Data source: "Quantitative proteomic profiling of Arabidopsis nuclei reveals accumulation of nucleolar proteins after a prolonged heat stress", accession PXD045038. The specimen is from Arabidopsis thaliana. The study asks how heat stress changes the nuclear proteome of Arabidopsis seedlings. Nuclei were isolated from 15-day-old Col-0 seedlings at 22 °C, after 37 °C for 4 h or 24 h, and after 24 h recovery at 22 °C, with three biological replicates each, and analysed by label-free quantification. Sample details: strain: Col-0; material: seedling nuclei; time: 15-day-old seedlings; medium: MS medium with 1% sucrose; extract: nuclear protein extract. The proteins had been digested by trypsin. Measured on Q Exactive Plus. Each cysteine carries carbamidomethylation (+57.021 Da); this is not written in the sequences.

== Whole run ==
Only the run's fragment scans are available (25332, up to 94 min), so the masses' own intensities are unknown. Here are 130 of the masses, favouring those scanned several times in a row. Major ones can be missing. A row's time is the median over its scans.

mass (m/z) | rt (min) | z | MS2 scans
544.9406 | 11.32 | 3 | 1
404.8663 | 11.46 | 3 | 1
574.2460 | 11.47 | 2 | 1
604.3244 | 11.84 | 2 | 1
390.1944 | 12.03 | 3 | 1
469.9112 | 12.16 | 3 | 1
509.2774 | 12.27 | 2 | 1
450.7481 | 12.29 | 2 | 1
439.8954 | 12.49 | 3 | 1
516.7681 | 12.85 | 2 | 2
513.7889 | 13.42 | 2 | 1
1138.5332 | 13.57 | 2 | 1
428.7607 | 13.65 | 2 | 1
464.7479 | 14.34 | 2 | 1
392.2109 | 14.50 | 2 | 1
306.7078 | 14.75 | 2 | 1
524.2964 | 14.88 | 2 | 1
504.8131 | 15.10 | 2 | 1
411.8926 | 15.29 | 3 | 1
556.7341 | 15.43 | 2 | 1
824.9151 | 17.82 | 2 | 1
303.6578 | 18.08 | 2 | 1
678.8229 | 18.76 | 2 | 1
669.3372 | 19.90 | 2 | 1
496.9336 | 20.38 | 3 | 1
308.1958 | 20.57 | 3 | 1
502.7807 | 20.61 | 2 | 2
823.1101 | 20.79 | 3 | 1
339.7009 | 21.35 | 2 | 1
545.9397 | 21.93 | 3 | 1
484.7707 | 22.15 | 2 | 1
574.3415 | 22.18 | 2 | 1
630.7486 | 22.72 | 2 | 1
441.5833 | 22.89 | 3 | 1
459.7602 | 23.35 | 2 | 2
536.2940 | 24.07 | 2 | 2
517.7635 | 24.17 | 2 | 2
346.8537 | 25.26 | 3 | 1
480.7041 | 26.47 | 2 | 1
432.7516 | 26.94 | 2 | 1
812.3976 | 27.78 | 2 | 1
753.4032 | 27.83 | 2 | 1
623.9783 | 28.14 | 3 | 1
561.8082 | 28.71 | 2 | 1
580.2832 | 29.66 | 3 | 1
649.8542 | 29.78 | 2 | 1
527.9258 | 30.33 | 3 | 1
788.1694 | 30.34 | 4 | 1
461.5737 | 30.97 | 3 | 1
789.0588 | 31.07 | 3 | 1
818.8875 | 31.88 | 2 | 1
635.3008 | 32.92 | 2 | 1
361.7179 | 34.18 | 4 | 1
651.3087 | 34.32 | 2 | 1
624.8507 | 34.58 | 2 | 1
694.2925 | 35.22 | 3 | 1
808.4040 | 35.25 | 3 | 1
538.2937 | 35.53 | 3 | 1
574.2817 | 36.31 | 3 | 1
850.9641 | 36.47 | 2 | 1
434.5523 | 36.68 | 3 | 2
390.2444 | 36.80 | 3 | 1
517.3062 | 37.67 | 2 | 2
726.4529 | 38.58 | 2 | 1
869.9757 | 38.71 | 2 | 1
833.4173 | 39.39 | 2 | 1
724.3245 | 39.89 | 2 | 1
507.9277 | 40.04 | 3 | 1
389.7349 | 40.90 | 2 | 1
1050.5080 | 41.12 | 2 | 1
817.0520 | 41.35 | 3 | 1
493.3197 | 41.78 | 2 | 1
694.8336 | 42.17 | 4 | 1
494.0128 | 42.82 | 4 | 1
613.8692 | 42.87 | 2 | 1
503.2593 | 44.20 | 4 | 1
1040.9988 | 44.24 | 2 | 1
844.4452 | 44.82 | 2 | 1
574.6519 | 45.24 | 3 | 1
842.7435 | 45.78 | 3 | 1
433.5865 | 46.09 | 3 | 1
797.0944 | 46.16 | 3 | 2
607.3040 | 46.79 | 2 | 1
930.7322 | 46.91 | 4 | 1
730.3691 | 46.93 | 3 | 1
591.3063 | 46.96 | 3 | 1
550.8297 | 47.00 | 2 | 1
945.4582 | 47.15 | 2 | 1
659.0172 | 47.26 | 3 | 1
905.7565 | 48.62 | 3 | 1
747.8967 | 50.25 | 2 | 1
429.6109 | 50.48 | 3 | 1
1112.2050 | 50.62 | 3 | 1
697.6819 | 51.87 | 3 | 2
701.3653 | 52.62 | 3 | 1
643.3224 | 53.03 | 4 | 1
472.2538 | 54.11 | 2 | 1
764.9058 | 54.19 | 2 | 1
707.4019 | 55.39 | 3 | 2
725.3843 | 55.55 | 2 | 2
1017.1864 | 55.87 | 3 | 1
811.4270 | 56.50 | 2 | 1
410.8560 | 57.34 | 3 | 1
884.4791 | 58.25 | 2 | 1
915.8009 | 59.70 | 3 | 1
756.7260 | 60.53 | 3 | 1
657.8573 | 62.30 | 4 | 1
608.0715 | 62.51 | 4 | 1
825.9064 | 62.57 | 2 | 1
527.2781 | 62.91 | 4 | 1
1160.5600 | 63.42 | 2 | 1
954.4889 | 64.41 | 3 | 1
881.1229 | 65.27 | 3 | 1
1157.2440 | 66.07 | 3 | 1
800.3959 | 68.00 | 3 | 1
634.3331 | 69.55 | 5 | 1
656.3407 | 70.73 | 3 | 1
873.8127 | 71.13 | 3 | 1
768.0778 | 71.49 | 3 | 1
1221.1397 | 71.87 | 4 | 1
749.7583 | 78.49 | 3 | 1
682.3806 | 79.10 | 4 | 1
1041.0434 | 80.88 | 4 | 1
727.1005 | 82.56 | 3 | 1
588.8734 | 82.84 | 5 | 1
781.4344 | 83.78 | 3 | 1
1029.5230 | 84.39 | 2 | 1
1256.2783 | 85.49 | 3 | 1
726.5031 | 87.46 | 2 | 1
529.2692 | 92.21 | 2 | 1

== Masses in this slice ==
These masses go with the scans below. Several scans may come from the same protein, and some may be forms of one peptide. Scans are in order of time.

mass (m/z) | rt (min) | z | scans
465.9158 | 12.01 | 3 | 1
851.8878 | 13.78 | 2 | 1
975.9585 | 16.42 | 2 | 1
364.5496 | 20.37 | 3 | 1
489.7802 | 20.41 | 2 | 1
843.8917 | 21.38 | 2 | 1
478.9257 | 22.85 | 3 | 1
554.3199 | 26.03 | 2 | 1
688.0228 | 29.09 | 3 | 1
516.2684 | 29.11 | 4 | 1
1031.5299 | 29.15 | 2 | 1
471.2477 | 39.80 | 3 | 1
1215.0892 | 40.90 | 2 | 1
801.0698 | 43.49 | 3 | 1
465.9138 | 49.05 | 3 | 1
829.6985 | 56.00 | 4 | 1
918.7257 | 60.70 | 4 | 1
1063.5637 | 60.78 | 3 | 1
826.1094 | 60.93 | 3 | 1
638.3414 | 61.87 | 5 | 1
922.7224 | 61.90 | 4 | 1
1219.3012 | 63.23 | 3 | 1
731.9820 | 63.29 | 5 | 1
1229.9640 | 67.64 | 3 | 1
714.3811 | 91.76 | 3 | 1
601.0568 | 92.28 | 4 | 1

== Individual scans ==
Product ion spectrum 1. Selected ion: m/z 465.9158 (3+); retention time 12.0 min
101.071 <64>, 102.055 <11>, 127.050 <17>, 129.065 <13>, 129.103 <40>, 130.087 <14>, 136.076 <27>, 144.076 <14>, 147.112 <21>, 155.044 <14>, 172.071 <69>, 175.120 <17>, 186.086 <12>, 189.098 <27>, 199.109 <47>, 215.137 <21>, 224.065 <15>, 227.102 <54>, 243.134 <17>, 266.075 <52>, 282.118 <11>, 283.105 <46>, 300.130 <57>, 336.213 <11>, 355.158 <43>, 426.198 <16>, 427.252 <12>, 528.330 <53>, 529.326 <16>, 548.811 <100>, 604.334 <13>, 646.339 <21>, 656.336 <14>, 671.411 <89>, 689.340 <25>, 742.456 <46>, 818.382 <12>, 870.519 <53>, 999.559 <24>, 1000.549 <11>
Proposed peptides: {"NGQPEQAPLRGTK": "99%"}
Fragment matches: 101.071: imm Q; 102.055: imm E; 129.103: y1-H2O; 130.087: y1-NH3; 144.076: a2; 147.112: y1; 155.044: b2-NH3; 172.071: b2; 186.086: internal GQ; 199.109: internal PE-CO; 227.102: internal PE; 282.118: b3-H2O; 283.105: b3-NH3; 300.130: b3; 336.213: y6++; 355.158: internal QPE; 426.198: internal PEQA; 427.252: y8-NH3++; 548.811: y10++; 671.411: y6; 742.456: y7; 870.519: y8; 999.559: y9

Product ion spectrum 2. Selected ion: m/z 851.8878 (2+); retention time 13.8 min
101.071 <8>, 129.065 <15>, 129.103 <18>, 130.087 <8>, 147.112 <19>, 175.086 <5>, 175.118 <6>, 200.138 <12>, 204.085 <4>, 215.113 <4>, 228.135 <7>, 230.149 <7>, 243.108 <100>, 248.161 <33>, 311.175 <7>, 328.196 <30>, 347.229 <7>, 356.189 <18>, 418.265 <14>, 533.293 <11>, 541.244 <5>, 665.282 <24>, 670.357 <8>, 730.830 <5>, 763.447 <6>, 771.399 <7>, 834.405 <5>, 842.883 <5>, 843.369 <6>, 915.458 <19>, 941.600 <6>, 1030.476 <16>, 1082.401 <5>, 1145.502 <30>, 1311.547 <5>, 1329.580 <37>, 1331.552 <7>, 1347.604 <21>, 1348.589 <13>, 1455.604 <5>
Proposed peptides: {"GANLW[Oxidation]DDGSTHDAVTK": "90%"}
Fragment matches: 101.071: a2; 129.065: b2; 129.103: y1-H2O; 130.087: y1-NH3; 147.112: y1; 200.138: internal NL-CO; 215.113: a3; 228.135: internal NL; 230.149: y2-H2O; 243.108: b3; 248.161: y2; 328.196: a4; 347.229: y3; 356.189: b4; 418.265: y4; 533.293: y5; 541.244: b5-NH3; 665.282: y12-H2O++; 670.357: y6; 730.830: y13++; 771.399: y7; 842.883: precursor-H2O++; 843.369: precursor-NH3++; 915.458: y9; 1030.476: y10; 1145.502: y11; 1329.580: y12-H2O; 1347.604: y12; 1455.604: b14

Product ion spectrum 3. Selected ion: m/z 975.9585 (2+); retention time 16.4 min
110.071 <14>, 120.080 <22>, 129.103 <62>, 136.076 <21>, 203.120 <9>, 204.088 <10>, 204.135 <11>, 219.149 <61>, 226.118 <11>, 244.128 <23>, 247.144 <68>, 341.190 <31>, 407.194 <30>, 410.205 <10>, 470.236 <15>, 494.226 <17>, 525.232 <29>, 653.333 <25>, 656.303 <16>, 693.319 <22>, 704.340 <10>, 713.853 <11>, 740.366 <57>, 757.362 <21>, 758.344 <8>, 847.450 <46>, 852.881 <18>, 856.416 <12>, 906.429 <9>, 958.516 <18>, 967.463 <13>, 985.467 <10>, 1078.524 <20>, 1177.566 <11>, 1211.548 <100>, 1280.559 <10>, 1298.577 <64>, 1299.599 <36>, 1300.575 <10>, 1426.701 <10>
Proposed peptides: {"FVYDKSPEEVTGEEHGK": "99%"}
Fragment matches: 110.071: imm H; 120.080: imm F; 129.103: y1-H2O; 136.076: imm Y; 204.135: y2; 219.149: a2; 244.128: internal DK; 247.144: b2; 341.190: y3; 407.194: internal YDK; 410.205: b3; 470.236: y4; 494.226: internal YDKS; 525.232: b4; 653.333: b5; 656.303: y6; 713.853: y13++; 740.366: b6; 757.362: y7; 852.881: y15++; 856.416: y8; 967.463: precursor-NH3++; 985.467: y9; 1211.548: y11; 1280.559: y12-H2O; 1298.577: y12; 1426.701: y13

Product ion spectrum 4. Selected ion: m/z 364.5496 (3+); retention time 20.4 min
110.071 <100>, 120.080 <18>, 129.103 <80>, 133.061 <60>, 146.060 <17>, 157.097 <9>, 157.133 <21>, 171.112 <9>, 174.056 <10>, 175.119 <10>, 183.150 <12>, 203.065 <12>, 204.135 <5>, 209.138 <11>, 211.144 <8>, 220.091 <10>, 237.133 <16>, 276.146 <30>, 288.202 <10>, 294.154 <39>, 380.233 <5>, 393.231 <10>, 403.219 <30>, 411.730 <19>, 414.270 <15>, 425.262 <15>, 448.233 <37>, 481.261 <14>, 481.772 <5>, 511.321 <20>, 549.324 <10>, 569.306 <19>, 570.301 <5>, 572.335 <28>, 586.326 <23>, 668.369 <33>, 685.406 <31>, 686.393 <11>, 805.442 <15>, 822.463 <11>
Proposed peptides: {"IGVHVRPLSN": "99%"}
Fragment matches: 110.071: imm H; 129.103: internal GV-CO; 133.061: y1; 157.097: internal GV; 171.112: b2; 183.150: internal PL-CO; 203.065: y2-NH3; 209.138: internal VH-CO; 211.144: internal PL; 220.091: y2; 237.133: internal VH; 294.154: internal GVH; 380.233: b7++; 393.231: internal HVR; 403.219: y7-NH3++; 411.730: y7++; 481.261: y9-NH3++; 569.306: y5-NH3; 586.326: y5; 668.369: y6-NH3; 685.406: y6; 822.463: y7

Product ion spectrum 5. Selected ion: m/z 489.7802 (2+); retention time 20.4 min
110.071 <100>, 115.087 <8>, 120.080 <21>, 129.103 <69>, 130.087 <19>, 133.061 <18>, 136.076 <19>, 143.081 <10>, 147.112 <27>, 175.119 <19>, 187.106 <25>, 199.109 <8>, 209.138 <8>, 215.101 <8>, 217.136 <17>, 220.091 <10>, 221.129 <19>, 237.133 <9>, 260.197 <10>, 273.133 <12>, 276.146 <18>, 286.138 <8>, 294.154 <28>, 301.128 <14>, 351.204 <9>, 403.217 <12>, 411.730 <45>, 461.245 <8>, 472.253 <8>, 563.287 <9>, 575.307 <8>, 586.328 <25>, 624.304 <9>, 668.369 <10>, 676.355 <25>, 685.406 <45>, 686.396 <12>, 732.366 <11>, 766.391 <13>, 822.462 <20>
Compared with scan 4, the neutral mass is about 113.08 Da lighter. Shared peaks include that scan's y1, y2, y5, y6, y7 and y7++.
Proposed peptides: {"GVHVRPLSN": "98%"}
Fragment matches: 110.071: imm H; 129.103: a2; 133.061: y1; 209.138: internal VH-CO; 220.091: y2; 237.133: internal VH; 276.146: b3-H2O; 294.154: b3; 403.217: y7-NH3++; 411.730: y7++; 586.328: y5; 668.369: y6-NH3; 685.406: y6; 822.462: y7

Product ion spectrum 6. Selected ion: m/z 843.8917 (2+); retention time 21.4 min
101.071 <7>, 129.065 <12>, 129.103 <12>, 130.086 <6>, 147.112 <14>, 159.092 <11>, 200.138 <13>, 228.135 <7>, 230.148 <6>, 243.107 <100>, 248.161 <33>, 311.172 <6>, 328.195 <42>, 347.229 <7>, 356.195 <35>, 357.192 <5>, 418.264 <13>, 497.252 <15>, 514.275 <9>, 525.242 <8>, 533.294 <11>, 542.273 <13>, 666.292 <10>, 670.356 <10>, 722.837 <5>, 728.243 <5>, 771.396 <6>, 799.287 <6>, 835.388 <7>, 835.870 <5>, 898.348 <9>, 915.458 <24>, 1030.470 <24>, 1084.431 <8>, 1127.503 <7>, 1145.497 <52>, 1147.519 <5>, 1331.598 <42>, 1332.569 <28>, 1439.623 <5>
Against scan 2, the neutral mass is about 15.99 Da lighter. The peaks in common include that scan's y3, y4, y5, y6, y7, y9, y10 and y11. Moved by the same mass, divided by the ion's charge: that scan's b14 to 1439.623, y12 to 1331.598, y13++ to 722.837.
Proposed peptides: {"GANLWDDGSTHDAVTK": "99%"}
Fragment matches: 101.071: a2; 129.065: b2; 129.103: y1-H2O; 130.086: y1-NH3; 147.112: y1; 159.092: imm W; 200.138: internal NL-CO; 228.135: internal NL; 230.148: y2-H2O; 243.107: b3; 248.161: y2; 328.195: a4; 347.229: y3; 356.195: b4; 418.264: y4; 514.275: a5; 525.242: b5-NH3; 533.294: y5; 542.273: b5; 666.292: y12++; 670.356: y6; 722.837: y13++; 771.396: y7; 835.388: precursor-NH3++; 915.458: y9; 1030.470: y10; 1127.503: y11-H2O; 1145.497: y11; 1331.598: y12; 1439.623: b14

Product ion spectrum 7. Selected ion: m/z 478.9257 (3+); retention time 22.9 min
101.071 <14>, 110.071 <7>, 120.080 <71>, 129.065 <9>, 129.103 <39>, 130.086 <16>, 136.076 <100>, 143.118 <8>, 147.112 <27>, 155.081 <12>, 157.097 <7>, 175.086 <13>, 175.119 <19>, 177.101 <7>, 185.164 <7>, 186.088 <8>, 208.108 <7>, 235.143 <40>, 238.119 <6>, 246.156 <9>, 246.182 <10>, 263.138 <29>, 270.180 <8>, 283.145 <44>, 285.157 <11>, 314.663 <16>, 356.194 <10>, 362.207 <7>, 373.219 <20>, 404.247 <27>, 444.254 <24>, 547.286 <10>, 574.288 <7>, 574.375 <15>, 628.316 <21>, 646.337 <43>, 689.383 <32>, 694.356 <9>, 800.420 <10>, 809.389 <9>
Proposed peptides: {"VYVGQAQDGISAVK": "99%"}
Fragment matches: 101.071: imm Q; 129.103: y1-H2O; 130.086: y1-NH3; 136.076: imm Y; 147.112: y1; 235.143: a2; 246.182: y2; 263.138: b2; 285.157: internal VGQ; 356.194: internal VGQA; 362.207: b3; 404.247: y4; 547.286: b5; 689.383: y7; 800.420: y8-NH3

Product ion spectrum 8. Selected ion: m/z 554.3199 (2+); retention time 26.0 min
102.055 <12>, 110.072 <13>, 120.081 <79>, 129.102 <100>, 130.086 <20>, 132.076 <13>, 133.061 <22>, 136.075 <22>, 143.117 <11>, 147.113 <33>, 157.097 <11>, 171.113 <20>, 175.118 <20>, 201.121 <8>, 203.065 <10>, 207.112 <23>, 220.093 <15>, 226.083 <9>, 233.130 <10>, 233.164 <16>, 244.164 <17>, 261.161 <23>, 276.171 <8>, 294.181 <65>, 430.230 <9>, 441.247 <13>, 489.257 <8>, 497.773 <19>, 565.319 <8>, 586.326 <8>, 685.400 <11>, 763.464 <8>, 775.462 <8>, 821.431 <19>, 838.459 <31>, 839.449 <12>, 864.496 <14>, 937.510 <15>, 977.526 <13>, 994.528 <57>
Relative to scan 4, the neutral mass is about 16.00 Da heavier. The peaks in common include that scan's b2, y1, y2, y5 and y6. Moved by the same mass: scan 4's y7 to 838.459.
Proposed peptides: {"IGVH[Oxidation]VRPLSN": "90%"}
Fragment matches: 110.072: imm H; 133.061: y1; 143.117: a2; 171.113: b2; 203.065: y2-NH3; 220.093: y2; 430.230: y4; 489.257: y9-NH3++; 497.773: y9++; 586.326: y5; 685.400: y6; 775.462: b7; 821.431: y7-NH3; 838.459: y7; 937.510: y8; 977.526: y9-NH3; 994.528: y9

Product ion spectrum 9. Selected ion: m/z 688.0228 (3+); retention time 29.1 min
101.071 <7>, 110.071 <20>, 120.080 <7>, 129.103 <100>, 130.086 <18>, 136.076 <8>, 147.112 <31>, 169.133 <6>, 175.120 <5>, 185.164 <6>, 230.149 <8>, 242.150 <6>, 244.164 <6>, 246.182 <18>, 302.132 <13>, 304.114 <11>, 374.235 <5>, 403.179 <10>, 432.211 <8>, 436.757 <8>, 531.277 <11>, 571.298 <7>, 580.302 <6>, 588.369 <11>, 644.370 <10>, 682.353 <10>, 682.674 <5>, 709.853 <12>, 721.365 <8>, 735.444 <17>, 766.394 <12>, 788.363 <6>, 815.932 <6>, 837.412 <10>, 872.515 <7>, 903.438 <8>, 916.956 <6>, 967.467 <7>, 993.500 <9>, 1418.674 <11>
Proposed peptides: {"KTSDVIGSDEGTHFTLQVK": "99%"}
Fragment matches: 101.071: imm Q; 110.071: imm H; 120.080: imm F; 129.103: y1-H2O; 130.086: y1-NH3; 147.112: y1; 230.149: b2; 242.150: internal LQ; 244.164: y4++; 246.182: y2; 302.132: internal SDV; 304.114: internal TSD; 374.235: y3; 403.179: internal TSDV; 432.211: b4; 436.757: y7++; 531.277: b5; 571.298: y10-H2O++; 580.302: y10++; 588.369: y5; 644.370: b6; 682.353: precursor-NH3+++; 709.853: y13++; 735.444: y6; 766.394: y14++; 788.363: b15++; 815.932: y15++; 872.515: y7; 903.438: b9; 916.956: y17++; 967.467: y18++; 1418.674: y13

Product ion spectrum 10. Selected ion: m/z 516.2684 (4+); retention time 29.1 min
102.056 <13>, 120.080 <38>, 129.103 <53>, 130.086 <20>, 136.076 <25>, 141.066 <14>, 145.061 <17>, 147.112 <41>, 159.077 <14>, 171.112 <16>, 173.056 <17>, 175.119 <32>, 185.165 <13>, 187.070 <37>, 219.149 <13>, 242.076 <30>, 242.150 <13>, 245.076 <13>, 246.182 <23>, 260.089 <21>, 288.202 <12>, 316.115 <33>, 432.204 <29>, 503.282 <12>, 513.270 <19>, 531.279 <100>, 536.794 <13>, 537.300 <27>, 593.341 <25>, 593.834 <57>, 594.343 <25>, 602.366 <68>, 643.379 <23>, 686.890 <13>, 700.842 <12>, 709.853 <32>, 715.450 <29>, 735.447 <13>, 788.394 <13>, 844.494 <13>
Same neutral mass as scan 9, at another charge and at about the same time. Shared peaks include that scan's b4, b5, y1, y2, y6 and y13++.
Proposed peptides: {"KTSDVIGSDEGTHFTLQVK": "90%"}
Fragment matches: 102.056: imm E; 120.080: imm F; 129.103: y1-H2O; 130.086: y1-NH3; 147.112: y1; 242.076: internal GSD-H2O; 246.182: y2; 260.089: internal GSD; 432.204: b4; 503.282: a5; 513.270: b5-H2O; 531.279: b5; 700.842: y13-H2O++; 709.853: y13++; 735.447: y6
Likely co-fragmented peptide: ADEISNIIR (2+), giving 175.119: y1; 187.070: b2; 288.202: y2; 316.115: b3; 602.366: y5; 715.450: y6; 844.494: y7

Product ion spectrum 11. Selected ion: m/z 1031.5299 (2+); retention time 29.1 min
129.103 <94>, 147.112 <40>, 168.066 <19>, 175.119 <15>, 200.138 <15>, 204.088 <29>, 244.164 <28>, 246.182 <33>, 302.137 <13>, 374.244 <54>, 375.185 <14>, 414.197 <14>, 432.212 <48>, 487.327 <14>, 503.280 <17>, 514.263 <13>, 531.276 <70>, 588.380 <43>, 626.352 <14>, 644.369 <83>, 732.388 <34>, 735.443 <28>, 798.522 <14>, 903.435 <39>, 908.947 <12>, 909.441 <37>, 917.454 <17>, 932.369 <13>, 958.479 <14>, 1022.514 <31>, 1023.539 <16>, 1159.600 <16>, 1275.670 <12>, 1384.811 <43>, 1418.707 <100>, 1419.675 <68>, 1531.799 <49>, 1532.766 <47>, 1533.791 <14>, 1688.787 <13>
Same neutral mass as scan 10, at another charge and at about the same time. The peaks in common include scan 10's b4, b5, y1, y2 and y6.
Proposed peptides: {"KTSDVIGSDEGTHFTLQVK": "99%"}
Fragment matches: 129.103: y1-H2O; 147.112: y1; 246.182: y2; 302.137: internal SDV; 374.244: y3; 414.197: b4-H2O; 432.212: b4; 487.327: y4; 514.263: b5-NH3; 531.276: b5; 588.380: y5; 626.352: b6-H2O; 644.369: b6; 735.443: y6; 903.435: b9; 908.947: b17++; 958.479: b18++; 1022.514: precursor-H2O++; 1159.600: y10; 1418.707: y13; 1531.799: y14; 1688.787: b16

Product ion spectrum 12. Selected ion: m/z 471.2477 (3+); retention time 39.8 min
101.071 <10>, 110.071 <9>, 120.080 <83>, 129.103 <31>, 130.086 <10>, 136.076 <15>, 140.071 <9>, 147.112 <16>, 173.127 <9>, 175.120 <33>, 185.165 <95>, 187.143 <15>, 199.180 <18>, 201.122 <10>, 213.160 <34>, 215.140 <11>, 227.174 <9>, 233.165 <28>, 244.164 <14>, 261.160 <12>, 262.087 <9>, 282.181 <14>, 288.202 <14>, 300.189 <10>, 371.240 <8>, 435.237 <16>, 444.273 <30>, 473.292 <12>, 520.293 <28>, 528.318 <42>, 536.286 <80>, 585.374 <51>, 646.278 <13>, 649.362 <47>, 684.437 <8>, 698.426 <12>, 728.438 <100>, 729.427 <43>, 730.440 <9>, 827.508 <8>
Proposed peptides: {"IFGSDGSVITM[Oxidation]LR": "99%"}
Fragment matches: 120.080: imm F; 175.120: y1; 233.165: a2; 261.160: b2; 282.181: internal SVI-H2O; 288.202: y2; 300.189: internal SVI; 371.240: y3-CH4SO; 435.237: y3; 536.286: y4; 585.374: y5-CH4SO; 646.278: b7-H2O; 649.362: y5; 684.437: y6-CH4SO

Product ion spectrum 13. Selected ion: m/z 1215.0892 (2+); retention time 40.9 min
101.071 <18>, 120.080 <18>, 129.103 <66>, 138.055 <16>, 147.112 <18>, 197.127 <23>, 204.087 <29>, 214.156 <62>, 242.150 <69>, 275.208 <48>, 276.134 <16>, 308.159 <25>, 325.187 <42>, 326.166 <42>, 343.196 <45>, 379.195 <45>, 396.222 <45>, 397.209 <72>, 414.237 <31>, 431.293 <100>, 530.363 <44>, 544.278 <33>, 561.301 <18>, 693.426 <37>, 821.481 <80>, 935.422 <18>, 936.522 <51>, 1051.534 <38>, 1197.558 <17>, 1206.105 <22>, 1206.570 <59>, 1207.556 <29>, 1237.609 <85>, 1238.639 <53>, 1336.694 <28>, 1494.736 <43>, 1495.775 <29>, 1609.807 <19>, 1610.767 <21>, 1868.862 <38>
Proposed peptides: {"QLTAFGSDDGTVWDDGAYVGVKK": "99%"}
Fragment matches: 101.071: a1; 120.080: imm F; 129.103: y1-H2O; 147.112: y1; 214.156: a2; 242.150: b2; 275.208: y2; 276.134: internal AFG; 325.187: b3-H2O; 326.166: b3-NH3; 343.196: b3; 396.222: b4-H2O; 397.209: b4-NH3; 414.237: b4; 431.293: y4; 530.363: y5; 544.278: b5-NH3; 561.301: b5; 693.426: y6; 821.481: y8; 935.422: b9; 936.522: y9; 1051.534: y10; 1206.570: precursor-NH3++; 1237.609: y11; 1336.694: y12; 1494.736: y14; 1609.807: y15; 1868.862: y18

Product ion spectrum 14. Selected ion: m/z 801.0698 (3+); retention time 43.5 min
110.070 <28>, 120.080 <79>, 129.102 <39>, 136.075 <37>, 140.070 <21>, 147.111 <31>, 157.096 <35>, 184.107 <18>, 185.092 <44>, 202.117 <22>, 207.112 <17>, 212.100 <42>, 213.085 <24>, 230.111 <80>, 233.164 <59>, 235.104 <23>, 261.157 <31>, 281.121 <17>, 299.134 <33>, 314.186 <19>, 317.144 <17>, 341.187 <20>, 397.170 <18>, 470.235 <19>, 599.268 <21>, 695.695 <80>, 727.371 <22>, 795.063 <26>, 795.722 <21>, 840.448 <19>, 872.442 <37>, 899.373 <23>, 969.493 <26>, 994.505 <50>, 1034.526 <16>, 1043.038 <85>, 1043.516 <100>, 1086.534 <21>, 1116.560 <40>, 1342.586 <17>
Proposed peptides: {"QTSPPFGLEAGTVFELKEEGHK": "99%"}
Fragment matches: 110.070: imm H; 120.080: imm F; 129.102: y1-H2O; 147.111: y1; 157.096: internal SP-CO; 185.092: internal SP; 202.117: a2; 212.100: b2-H2O; 213.085: b2-NH3; 230.111: b2; 299.134: b3-H2O; 317.144: b3; 341.187: y3; 397.170: b4-NH3; 470.235: y4; 599.268: y5; 727.371: y6; 795.063: precursor-H2O+++; 840.448: y7; 872.442: y16++; 969.493: y8; 994.505: y18++; 1034.526: y19-NH3++; 1043.038: y19++; 1086.534: y20++; 1116.560: y9

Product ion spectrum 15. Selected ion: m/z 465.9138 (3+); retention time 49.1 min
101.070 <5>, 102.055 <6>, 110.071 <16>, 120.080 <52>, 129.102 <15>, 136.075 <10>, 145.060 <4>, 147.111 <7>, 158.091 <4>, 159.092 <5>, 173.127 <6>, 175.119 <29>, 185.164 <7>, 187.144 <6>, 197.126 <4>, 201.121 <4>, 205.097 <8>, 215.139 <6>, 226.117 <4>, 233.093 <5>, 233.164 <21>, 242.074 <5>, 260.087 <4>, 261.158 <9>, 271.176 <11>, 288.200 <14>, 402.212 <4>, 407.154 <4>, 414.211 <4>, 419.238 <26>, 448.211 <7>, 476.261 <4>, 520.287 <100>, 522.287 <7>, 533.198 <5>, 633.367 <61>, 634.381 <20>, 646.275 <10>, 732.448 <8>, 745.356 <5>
Relative to scan 12, the neutral mass is about 16.00 Da lighter. The peaks in common include scan 12's b2, y1 and y2. Moved by the same mass: scan 12's y3 to 419.238, y4 to 520.287, y5 to 633.367.
Proposed peptides: {"IFGSDGSVITMLR": "99%"}
Fragment matches: 120.080: imm F; 145.060: internal GS; 158.091: y1-NH3; 175.119: y1; 187.144: internal IT-CO; 197.126: internal IT-H2O; 205.097: internal FG; 215.139: internal IT; 233.093: internal TM; 233.164: a2; 242.074: internal GSD-H2O; 260.087: internal GSD; 261.158: b2; 271.176: y2-NH3; 288.200: y2; 402.212: y3-NH3; 407.154: internal FGSD; 419.238: y3; 520.287: y4; 633.367: y5; 646.275: b7-H2O; 732.448: y6; 745.356: b8-H2O

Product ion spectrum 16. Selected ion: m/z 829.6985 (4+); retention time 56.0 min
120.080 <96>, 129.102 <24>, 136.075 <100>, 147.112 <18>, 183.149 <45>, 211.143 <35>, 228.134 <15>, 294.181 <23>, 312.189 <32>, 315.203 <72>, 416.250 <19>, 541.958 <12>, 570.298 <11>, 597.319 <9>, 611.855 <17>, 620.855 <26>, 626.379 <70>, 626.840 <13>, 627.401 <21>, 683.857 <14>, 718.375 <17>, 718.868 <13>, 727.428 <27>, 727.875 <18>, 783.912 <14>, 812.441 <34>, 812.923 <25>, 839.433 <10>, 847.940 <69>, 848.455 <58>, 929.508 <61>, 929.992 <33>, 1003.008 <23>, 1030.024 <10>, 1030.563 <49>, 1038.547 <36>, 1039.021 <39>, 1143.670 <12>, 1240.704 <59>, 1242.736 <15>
Proposed peptides: {"KIIGFHGSAGGNLNSLGAYFAPLTTTTPLTPAK": "90%"}
Fragment matches: 120.080: imm F; 129.102: y1-H2O; 136.075: imm Y; 147.112: y1; 183.149: internal PL-CO; 211.143: internal PL; 228.134: internal NL; 294.181: internal PLT-H2O; 312.189: internal PLT; 315.203: y3; 416.250: y4; 541.958: b17+++; 570.298: b12++; 611.855: y12-H2O++; 620.855: y12++; 626.379: y6; 626.840: b13++; 683.857: b14++; 718.375: b15-H2O++; 718.868: b15-NH3++; 727.428: y7; 783.912: b16++; 812.441: b17++; 839.433: b18-NH3++; 847.940: b18++; 929.508: y9; 1003.008: b20++; 1030.024: b21-NH3++; 1030.563: y10; 1038.547: b21++; 1143.670: y11; 1240.704: y12

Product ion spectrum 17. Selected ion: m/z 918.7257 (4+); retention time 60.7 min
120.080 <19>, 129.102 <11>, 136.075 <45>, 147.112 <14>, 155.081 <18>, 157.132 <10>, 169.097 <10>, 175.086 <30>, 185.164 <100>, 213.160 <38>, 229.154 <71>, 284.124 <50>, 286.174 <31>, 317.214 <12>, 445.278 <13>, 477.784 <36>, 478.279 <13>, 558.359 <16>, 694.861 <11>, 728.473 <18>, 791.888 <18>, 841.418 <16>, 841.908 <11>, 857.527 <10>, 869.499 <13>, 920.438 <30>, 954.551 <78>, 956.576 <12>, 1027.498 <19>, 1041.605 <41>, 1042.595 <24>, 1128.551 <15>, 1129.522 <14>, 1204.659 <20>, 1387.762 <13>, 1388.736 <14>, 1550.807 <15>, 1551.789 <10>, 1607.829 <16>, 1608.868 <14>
Proposed peptides: {"VLPADPFVINHPDEHLVSVEGW[Oxidation]YSPEGIIQGIK": "35%"}
Fragment matches: 120.080: imm F; 129.102: y1-H2O; 136.075: imm Y; 147.112: y1; 169.097: internal PA; 185.164: a2; 213.160: b2; 284.124: internal PAD; 286.174: internal VSV; 317.214: y3; 445.278: y4; 477.784: y9++; 558.359: y5; 694.861: y12-H2O++; 728.473: y7; 841.418: b15++; 954.551: y9; 1041.605: y10; 1204.659: y11; 1388.736: y12-H2O

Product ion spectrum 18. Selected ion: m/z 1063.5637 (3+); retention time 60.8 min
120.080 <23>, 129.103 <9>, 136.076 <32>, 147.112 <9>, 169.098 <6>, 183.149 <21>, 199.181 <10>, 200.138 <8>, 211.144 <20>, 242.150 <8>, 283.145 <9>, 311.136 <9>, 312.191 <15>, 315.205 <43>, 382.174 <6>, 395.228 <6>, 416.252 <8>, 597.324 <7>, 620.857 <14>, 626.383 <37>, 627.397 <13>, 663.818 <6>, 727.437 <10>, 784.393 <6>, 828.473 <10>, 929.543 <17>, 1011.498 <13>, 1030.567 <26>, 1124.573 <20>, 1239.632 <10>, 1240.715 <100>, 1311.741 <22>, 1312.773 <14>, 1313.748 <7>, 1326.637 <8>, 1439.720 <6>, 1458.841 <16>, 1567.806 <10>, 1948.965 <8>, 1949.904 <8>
Against scan 16, the neutral mass is about 127.10 Da lighter. Shared peaks include scan 16's y1, y3, y4, y6, y7, y10, y12 and y12++. Shifted by that mass, divided by the ion's charge: that scan's b18++ to 784.393 (b17++ here).
Proposed peptides: {"IIGFHGSAGGNLN[Deamidated]SLGAYFAPLTTTTPLTPAK": "95%"}
Fragment matches: 120.080: imm F; 129.103: y1-H2O; 136.076: imm Y; 147.112: y1; 169.098: internal AP; 183.149: internal PL-CO; 199.181: a2; 200.138: y2-H2O; 211.144: internal PL; 242.150: internal LGA; 283.145: internal YF-CO; 311.136: internal YF; 312.191: internal PLT; 315.205: y3; 382.174: internal AYF; 416.252: y4; 620.857: y12++; 626.383: y6; 663.818: b14++; 727.437: y7; 784.393: b17++; 828.473: y8; 929.543: y9; 1011.498: b11; 1030.567: y10; 1124.573: b12; 1239.632: b13; 1240.715: y12; 1311.741: y13; 1326.637: b14; 1439.720: b15; 1458.841: y14; 1567.806: b17; 1948.965: b20

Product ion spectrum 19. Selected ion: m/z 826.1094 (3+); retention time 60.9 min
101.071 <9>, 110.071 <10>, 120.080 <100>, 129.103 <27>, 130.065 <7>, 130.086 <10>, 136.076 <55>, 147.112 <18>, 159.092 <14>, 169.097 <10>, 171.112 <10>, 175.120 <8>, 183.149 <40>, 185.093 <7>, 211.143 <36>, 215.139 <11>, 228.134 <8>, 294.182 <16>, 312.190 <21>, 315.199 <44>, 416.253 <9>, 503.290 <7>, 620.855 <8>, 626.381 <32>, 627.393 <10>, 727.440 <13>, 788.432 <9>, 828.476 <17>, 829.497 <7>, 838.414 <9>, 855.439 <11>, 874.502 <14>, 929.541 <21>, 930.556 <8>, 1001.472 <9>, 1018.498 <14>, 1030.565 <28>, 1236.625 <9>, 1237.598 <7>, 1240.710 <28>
Compared with scan 16, the neutral mass is about 839.46 Da lighter. Recurring here: that scan's y1, y3, y4, y6, y7, y10, y12 and y12++.
Proposed peptides: {"AGGNLNSLGAYFAPLTTTTPLTPAK": "90%"}
Fragment matches: 101.071: a2; 120.080: imm F; 129.103: y1-H2O; 130.086: y1-NH3; 136.076: imm Y; 147.112: y1; 169.097: internal AP; 171.112: internal LG; 183.149: internal PL-CO; 211.143: internal PL; 215.139: internal LT; 228.134: internal NL; 294.182: internal PLT-H2O; 312.190: internal PLT; 315.199: y3; 416.253: y4; 620.855: y12++; 626.381: y6; 727.440: y7; 828.476: y8; 838.414: b10-NH3; 855.439: b10; 929.541: y9; 1001.472: b11-NH3; 1018.498: b11; 1030.565: y10; 1236.625: b13; 1240.710: y12

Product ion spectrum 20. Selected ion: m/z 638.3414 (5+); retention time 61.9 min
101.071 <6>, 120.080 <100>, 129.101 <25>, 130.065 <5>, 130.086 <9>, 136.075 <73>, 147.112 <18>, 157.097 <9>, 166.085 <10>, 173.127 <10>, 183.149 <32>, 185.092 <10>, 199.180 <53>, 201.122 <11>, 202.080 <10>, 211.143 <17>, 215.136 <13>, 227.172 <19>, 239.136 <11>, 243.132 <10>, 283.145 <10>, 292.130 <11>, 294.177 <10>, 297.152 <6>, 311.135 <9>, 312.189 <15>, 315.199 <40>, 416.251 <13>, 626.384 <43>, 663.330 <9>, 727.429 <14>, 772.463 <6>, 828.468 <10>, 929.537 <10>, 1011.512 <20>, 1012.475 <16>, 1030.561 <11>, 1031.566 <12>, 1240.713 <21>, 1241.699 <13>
Compared with scan 18, this peptide measures about 1.00 Da lighter. Recurring here: scan 18's y3, y4, y6, y7, y8, y9, y10 and y12. Shifted by that mass, divided by the ion's charge: that scan's b14++ to 663.330.
Proposed peptides: {"IIGFHGSAGGNLNSLGAYFAPLTTTTPLTPAK": "90%"}
Fragment matches: 120.080: imm F; 129.101: y1-H2O; 130.086: y1-NH3; 136.075: imm Y; 147.112: y1; 183.149: internal PL-CO; 199.180: a2; 201.122: y2-NH3; 202.080: internal NS; 211.143: internal PL; 215.136: internal LT; 227.172: b2; 283.145: internal YF-CO; 292.130: internal GAY; 294.177: internal PLT-H2O; 311.135: internal YF; 312.189: internal PLT; 315.199: y3; 416.251: y4; 626.384: y6; 663.330: b14++; 727.429: y7; 828.468: y8; 929.537: y9; 1011.512: b11; 1030.561: y10; 1031.566: y10 M+1; 1240.713: y12

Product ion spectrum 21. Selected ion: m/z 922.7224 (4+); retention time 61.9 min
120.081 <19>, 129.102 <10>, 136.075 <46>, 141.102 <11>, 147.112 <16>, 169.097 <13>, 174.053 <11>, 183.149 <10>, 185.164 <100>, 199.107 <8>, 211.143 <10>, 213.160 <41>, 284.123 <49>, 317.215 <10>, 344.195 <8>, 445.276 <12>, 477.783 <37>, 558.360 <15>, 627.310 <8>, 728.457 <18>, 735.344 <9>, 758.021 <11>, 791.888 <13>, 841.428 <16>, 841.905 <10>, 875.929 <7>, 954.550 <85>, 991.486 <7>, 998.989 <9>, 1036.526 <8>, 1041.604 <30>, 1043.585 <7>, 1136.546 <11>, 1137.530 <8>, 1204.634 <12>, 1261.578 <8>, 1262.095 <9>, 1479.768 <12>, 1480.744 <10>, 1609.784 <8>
Proposed peptides: {"VLPADPFVINHPDEHLVSVEGW[Dioxidation]YSPEGIIQGIK": "35%"}
Fragment matches: 120.081: imm F; 129.102: y1-H2O; 136.075: imm Y; 141.102: internal PA-CO; 147.112: y1; 169.097: internal PA; 183.149: internal LP-CO; 185.164: a2; 211.143: internal LP; 213.160: b2; 284.123: internal PAD; 317.215: y3; 344.195: internal PFV; 445.276: y4; 477.783: y9++; 558.360: y5; 627.310: internal PADPFV; 728.457: y7; 841.428: b15++; 954.550: y9; 1041.604: y10; 1204.634: y11; 1479.768: y13

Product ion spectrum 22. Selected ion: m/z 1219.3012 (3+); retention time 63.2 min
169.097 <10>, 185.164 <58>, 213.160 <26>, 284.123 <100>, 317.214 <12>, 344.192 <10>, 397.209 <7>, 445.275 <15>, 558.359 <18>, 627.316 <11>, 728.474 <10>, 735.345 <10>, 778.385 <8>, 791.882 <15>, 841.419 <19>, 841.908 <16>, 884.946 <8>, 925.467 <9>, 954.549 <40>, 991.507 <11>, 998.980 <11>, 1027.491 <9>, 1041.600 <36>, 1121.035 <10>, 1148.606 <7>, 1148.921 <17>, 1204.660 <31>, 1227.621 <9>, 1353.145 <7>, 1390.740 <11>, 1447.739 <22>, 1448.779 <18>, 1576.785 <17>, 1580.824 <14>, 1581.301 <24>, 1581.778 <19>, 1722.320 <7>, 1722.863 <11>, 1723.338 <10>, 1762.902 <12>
Proposed peptides: {"VLPADPFVINHPDEHLVSVEGWYSPEGIIQGIK": "90%"}
Fragment matches: 169.097: internal PA; 185.164: a2; 213.160: b2; 284.123: internal PAD; 317.214: y3; 397.209: internal LPAD; 445.275: y4; 558.359: y5; 627.316: internal PADPFV; 728.474: y7; 841.419: b15++; 954.549: y9; 1041.600: y10; 1204.660: y11; 1390.740: y12; 1447.739: y13; 1576.785: y14; 1580.824: y28++; 1762.902: y16

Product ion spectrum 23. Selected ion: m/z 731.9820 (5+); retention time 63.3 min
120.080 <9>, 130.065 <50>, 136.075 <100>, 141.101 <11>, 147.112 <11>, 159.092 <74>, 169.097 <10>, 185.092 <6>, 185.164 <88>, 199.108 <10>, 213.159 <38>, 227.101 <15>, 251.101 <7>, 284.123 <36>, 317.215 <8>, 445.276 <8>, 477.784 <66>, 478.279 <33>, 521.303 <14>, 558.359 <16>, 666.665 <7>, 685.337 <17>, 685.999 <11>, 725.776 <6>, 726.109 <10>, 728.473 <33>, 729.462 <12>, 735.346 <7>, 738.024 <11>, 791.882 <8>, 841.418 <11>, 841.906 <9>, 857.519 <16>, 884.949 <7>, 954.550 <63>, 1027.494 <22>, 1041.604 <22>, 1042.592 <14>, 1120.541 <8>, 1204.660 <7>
The same neutral mass as scan 22, in a different charge state and at about the same time. Recurring here: scan 22's b15++, y3, y4, y5, y7, y9, y10 and y11.
Proposed peptides: {"VLPADPFVINHPDEHLVSVEGWYSPEGIIQGIK": "90%"}
Fragment matches: 120.080: imm F; 136.075: imm Y; 141.101: internal PA-CO; 147.112: y1; 159.092: imm W; 169.097: internal PA; 185.092: internal SP; 185.164: a2; 199.108: internal PE-CO; 213.159: b2; 227.101: internal PE; 251.101: internal YS; 284.123: internal PAD; 317.215: y3; 445.276: y4; 477.784: y9++; 521.303: y10++; 558.359: y5; 728.473: y7; 841.418: b15++; 857.519: y8; 954.550: y9; 1041.604: y10; 1204.660: y11

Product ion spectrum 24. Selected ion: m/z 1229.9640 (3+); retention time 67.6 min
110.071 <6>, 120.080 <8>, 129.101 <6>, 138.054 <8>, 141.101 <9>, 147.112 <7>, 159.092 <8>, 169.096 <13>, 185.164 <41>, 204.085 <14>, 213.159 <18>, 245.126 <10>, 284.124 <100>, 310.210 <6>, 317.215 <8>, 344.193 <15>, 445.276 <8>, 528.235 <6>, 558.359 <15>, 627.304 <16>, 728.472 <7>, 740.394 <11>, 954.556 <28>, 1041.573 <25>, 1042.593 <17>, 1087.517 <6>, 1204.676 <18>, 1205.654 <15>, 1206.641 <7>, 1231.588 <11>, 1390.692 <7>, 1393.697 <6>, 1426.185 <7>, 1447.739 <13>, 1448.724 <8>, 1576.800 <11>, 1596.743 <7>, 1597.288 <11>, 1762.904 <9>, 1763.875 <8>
Proposed peptides: no confident match

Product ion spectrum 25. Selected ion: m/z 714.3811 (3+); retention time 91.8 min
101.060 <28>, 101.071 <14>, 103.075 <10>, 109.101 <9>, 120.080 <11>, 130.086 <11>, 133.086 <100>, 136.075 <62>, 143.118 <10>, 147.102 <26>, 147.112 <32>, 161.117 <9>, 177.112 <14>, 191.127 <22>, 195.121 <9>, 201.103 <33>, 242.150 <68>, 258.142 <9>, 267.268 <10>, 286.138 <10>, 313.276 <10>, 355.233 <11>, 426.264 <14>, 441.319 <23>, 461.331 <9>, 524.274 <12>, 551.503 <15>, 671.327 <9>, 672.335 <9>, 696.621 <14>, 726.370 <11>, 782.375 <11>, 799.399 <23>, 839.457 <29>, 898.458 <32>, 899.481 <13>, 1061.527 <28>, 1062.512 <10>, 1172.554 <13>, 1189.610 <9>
Proposed peptides: {"IQLAAGIDGIQYVQFDYVK": "99%"}
Fragment matches: 101.071: imm Q; 120.080: imm F; 130.086: y1-NH3; 136.075: imm Y; 147.112: y1; 242.150: b2; 286.138: internal GID; 355.233: b3; 426.264: b4; 524.274: y4; 671.327: y5; 782.375: y6-NH3; 799.399: y6; 839.457: b9; 898.458: y7; 1061.527: y8; 1172.554: y9-NH3; 1189.610: y9

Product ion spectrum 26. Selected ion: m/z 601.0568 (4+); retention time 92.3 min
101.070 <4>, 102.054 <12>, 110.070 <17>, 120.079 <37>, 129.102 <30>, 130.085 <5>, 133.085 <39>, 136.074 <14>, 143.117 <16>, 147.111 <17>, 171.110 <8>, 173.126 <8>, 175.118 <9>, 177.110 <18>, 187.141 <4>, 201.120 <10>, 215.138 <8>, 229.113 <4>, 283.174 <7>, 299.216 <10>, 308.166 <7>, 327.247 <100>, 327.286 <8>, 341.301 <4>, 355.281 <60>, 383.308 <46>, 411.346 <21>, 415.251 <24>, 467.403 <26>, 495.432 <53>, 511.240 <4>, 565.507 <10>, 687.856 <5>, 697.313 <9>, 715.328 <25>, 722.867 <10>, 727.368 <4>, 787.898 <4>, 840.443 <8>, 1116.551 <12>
Same neutral mass as scan 14, in a different charge state, but 49 min later. Recurring here: scan 14's y1, y6, y7 and y9.
Proposed peptides: {"QTSPPFGLEAGTVFELKEEGHK": "90%"}
Fragment matches: 101.070: a1; 102.054: imm E; 110.070: imm H; 120.079: imm F; 129.102: y1-H2O; 130.085: y1-NH3; 147.111: y1; 511.240: b5; 697.313: b7-H2O; 715.328: b7; 722.867: y13++; 727.368: y6; 840.443: y7; 1116.551: y9

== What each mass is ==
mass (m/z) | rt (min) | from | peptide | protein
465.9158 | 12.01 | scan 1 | NGQPEQAPLRGTK | PBP1
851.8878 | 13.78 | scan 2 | GANLW[Oxidation]DDGSTHDAVTK | PBP1
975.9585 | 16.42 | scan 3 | FVYDKSPEEVTGEEHGK | PBP1 (or a close relative)
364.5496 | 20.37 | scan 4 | IGVHVRPLSN | PBP1
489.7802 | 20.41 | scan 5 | GVHVRPLSN | PBP1
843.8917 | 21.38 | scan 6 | GANLWDDGSTHDAVTK | PBP1
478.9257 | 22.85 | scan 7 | VYVGQAQDGISAVK | PBP1 (or a close relative)
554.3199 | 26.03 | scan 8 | IGVH[Oxidation]VRPLSN | PBP1
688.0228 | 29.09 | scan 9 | KTSDVIGSDEGTHFTLQVK | PBP1
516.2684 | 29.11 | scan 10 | KTSDVIGSDEGTHFTLQVK | PBP1
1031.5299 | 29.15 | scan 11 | KTSDVIGSDEGTHFTLQVK | PBP1
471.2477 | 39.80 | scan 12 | IFGSDGSVITM[Oxidation]LR | PBP1 (or a close relative)
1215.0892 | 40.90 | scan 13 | QLTAFGSDDGTVWDDGAYVGVKK | PBP1
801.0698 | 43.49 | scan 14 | QTSPPFGLEAGTVFELKEEGHK | PBP1
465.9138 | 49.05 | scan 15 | IFGSDGSVITMLR | PBP1 (or a close relative)
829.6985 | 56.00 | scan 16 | KIIGFHGSAGGNLNSLGAYFAPLTTTTPLTPAK | PBP1
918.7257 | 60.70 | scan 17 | VLPADPFVINHPDEHLVSVEGW[Oxidation]YSPEGIIQGIK (only a guess) | PBP1, if the peptide is right
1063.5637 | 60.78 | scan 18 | IIGFHGSAGGNLN[Deamidated]SLGAYFAPLTTTTPLTPAK | PBP1
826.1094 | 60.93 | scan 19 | AGGNLNSLGAYFAPLTTTTPLTPAK | PBP1
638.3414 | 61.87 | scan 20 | IIGFHGSAGGNLNSLGAYFAPLTTTTPLTPAK | PBP1
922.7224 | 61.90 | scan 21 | VLPADPFVINHPDEHLVSVEGW[Dioxidation]YSPEGIIQGIK (only a guess) | PBP1, if the peptide is right
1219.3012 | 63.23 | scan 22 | VLPADPFVINHPDEHLVSVEGWYSPEGIIQGIK | PBP1
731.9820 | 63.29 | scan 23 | VLPADPFVINHPDEHLVSVEGWYSPEGIIQGIK | PBP1
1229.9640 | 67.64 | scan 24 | unassigned | -
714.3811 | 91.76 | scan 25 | IQLAAGIDGIQYVQFDYVK | PBP1
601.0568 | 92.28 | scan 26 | QTSPPFGLEAGTVFELKEEGHK | PBP1

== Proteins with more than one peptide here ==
- Scans 1, 2, 3, 4, 5, 6, 7, 8, 9, 10, 11, 12, 13, 14, 15, 16, 18, 19, 20, 22, 23, 25 and 26: 15 peptides of PYK10-binding protein 1 (PBP1, O04314). These scans cover residues 12-59, 62-94, 100-118, 121-207, 235-247, 253-274 and 289-298 of its 298 residues. 3 of the peptides could also come from a close relative. Scans 17 and 21 may belong here too.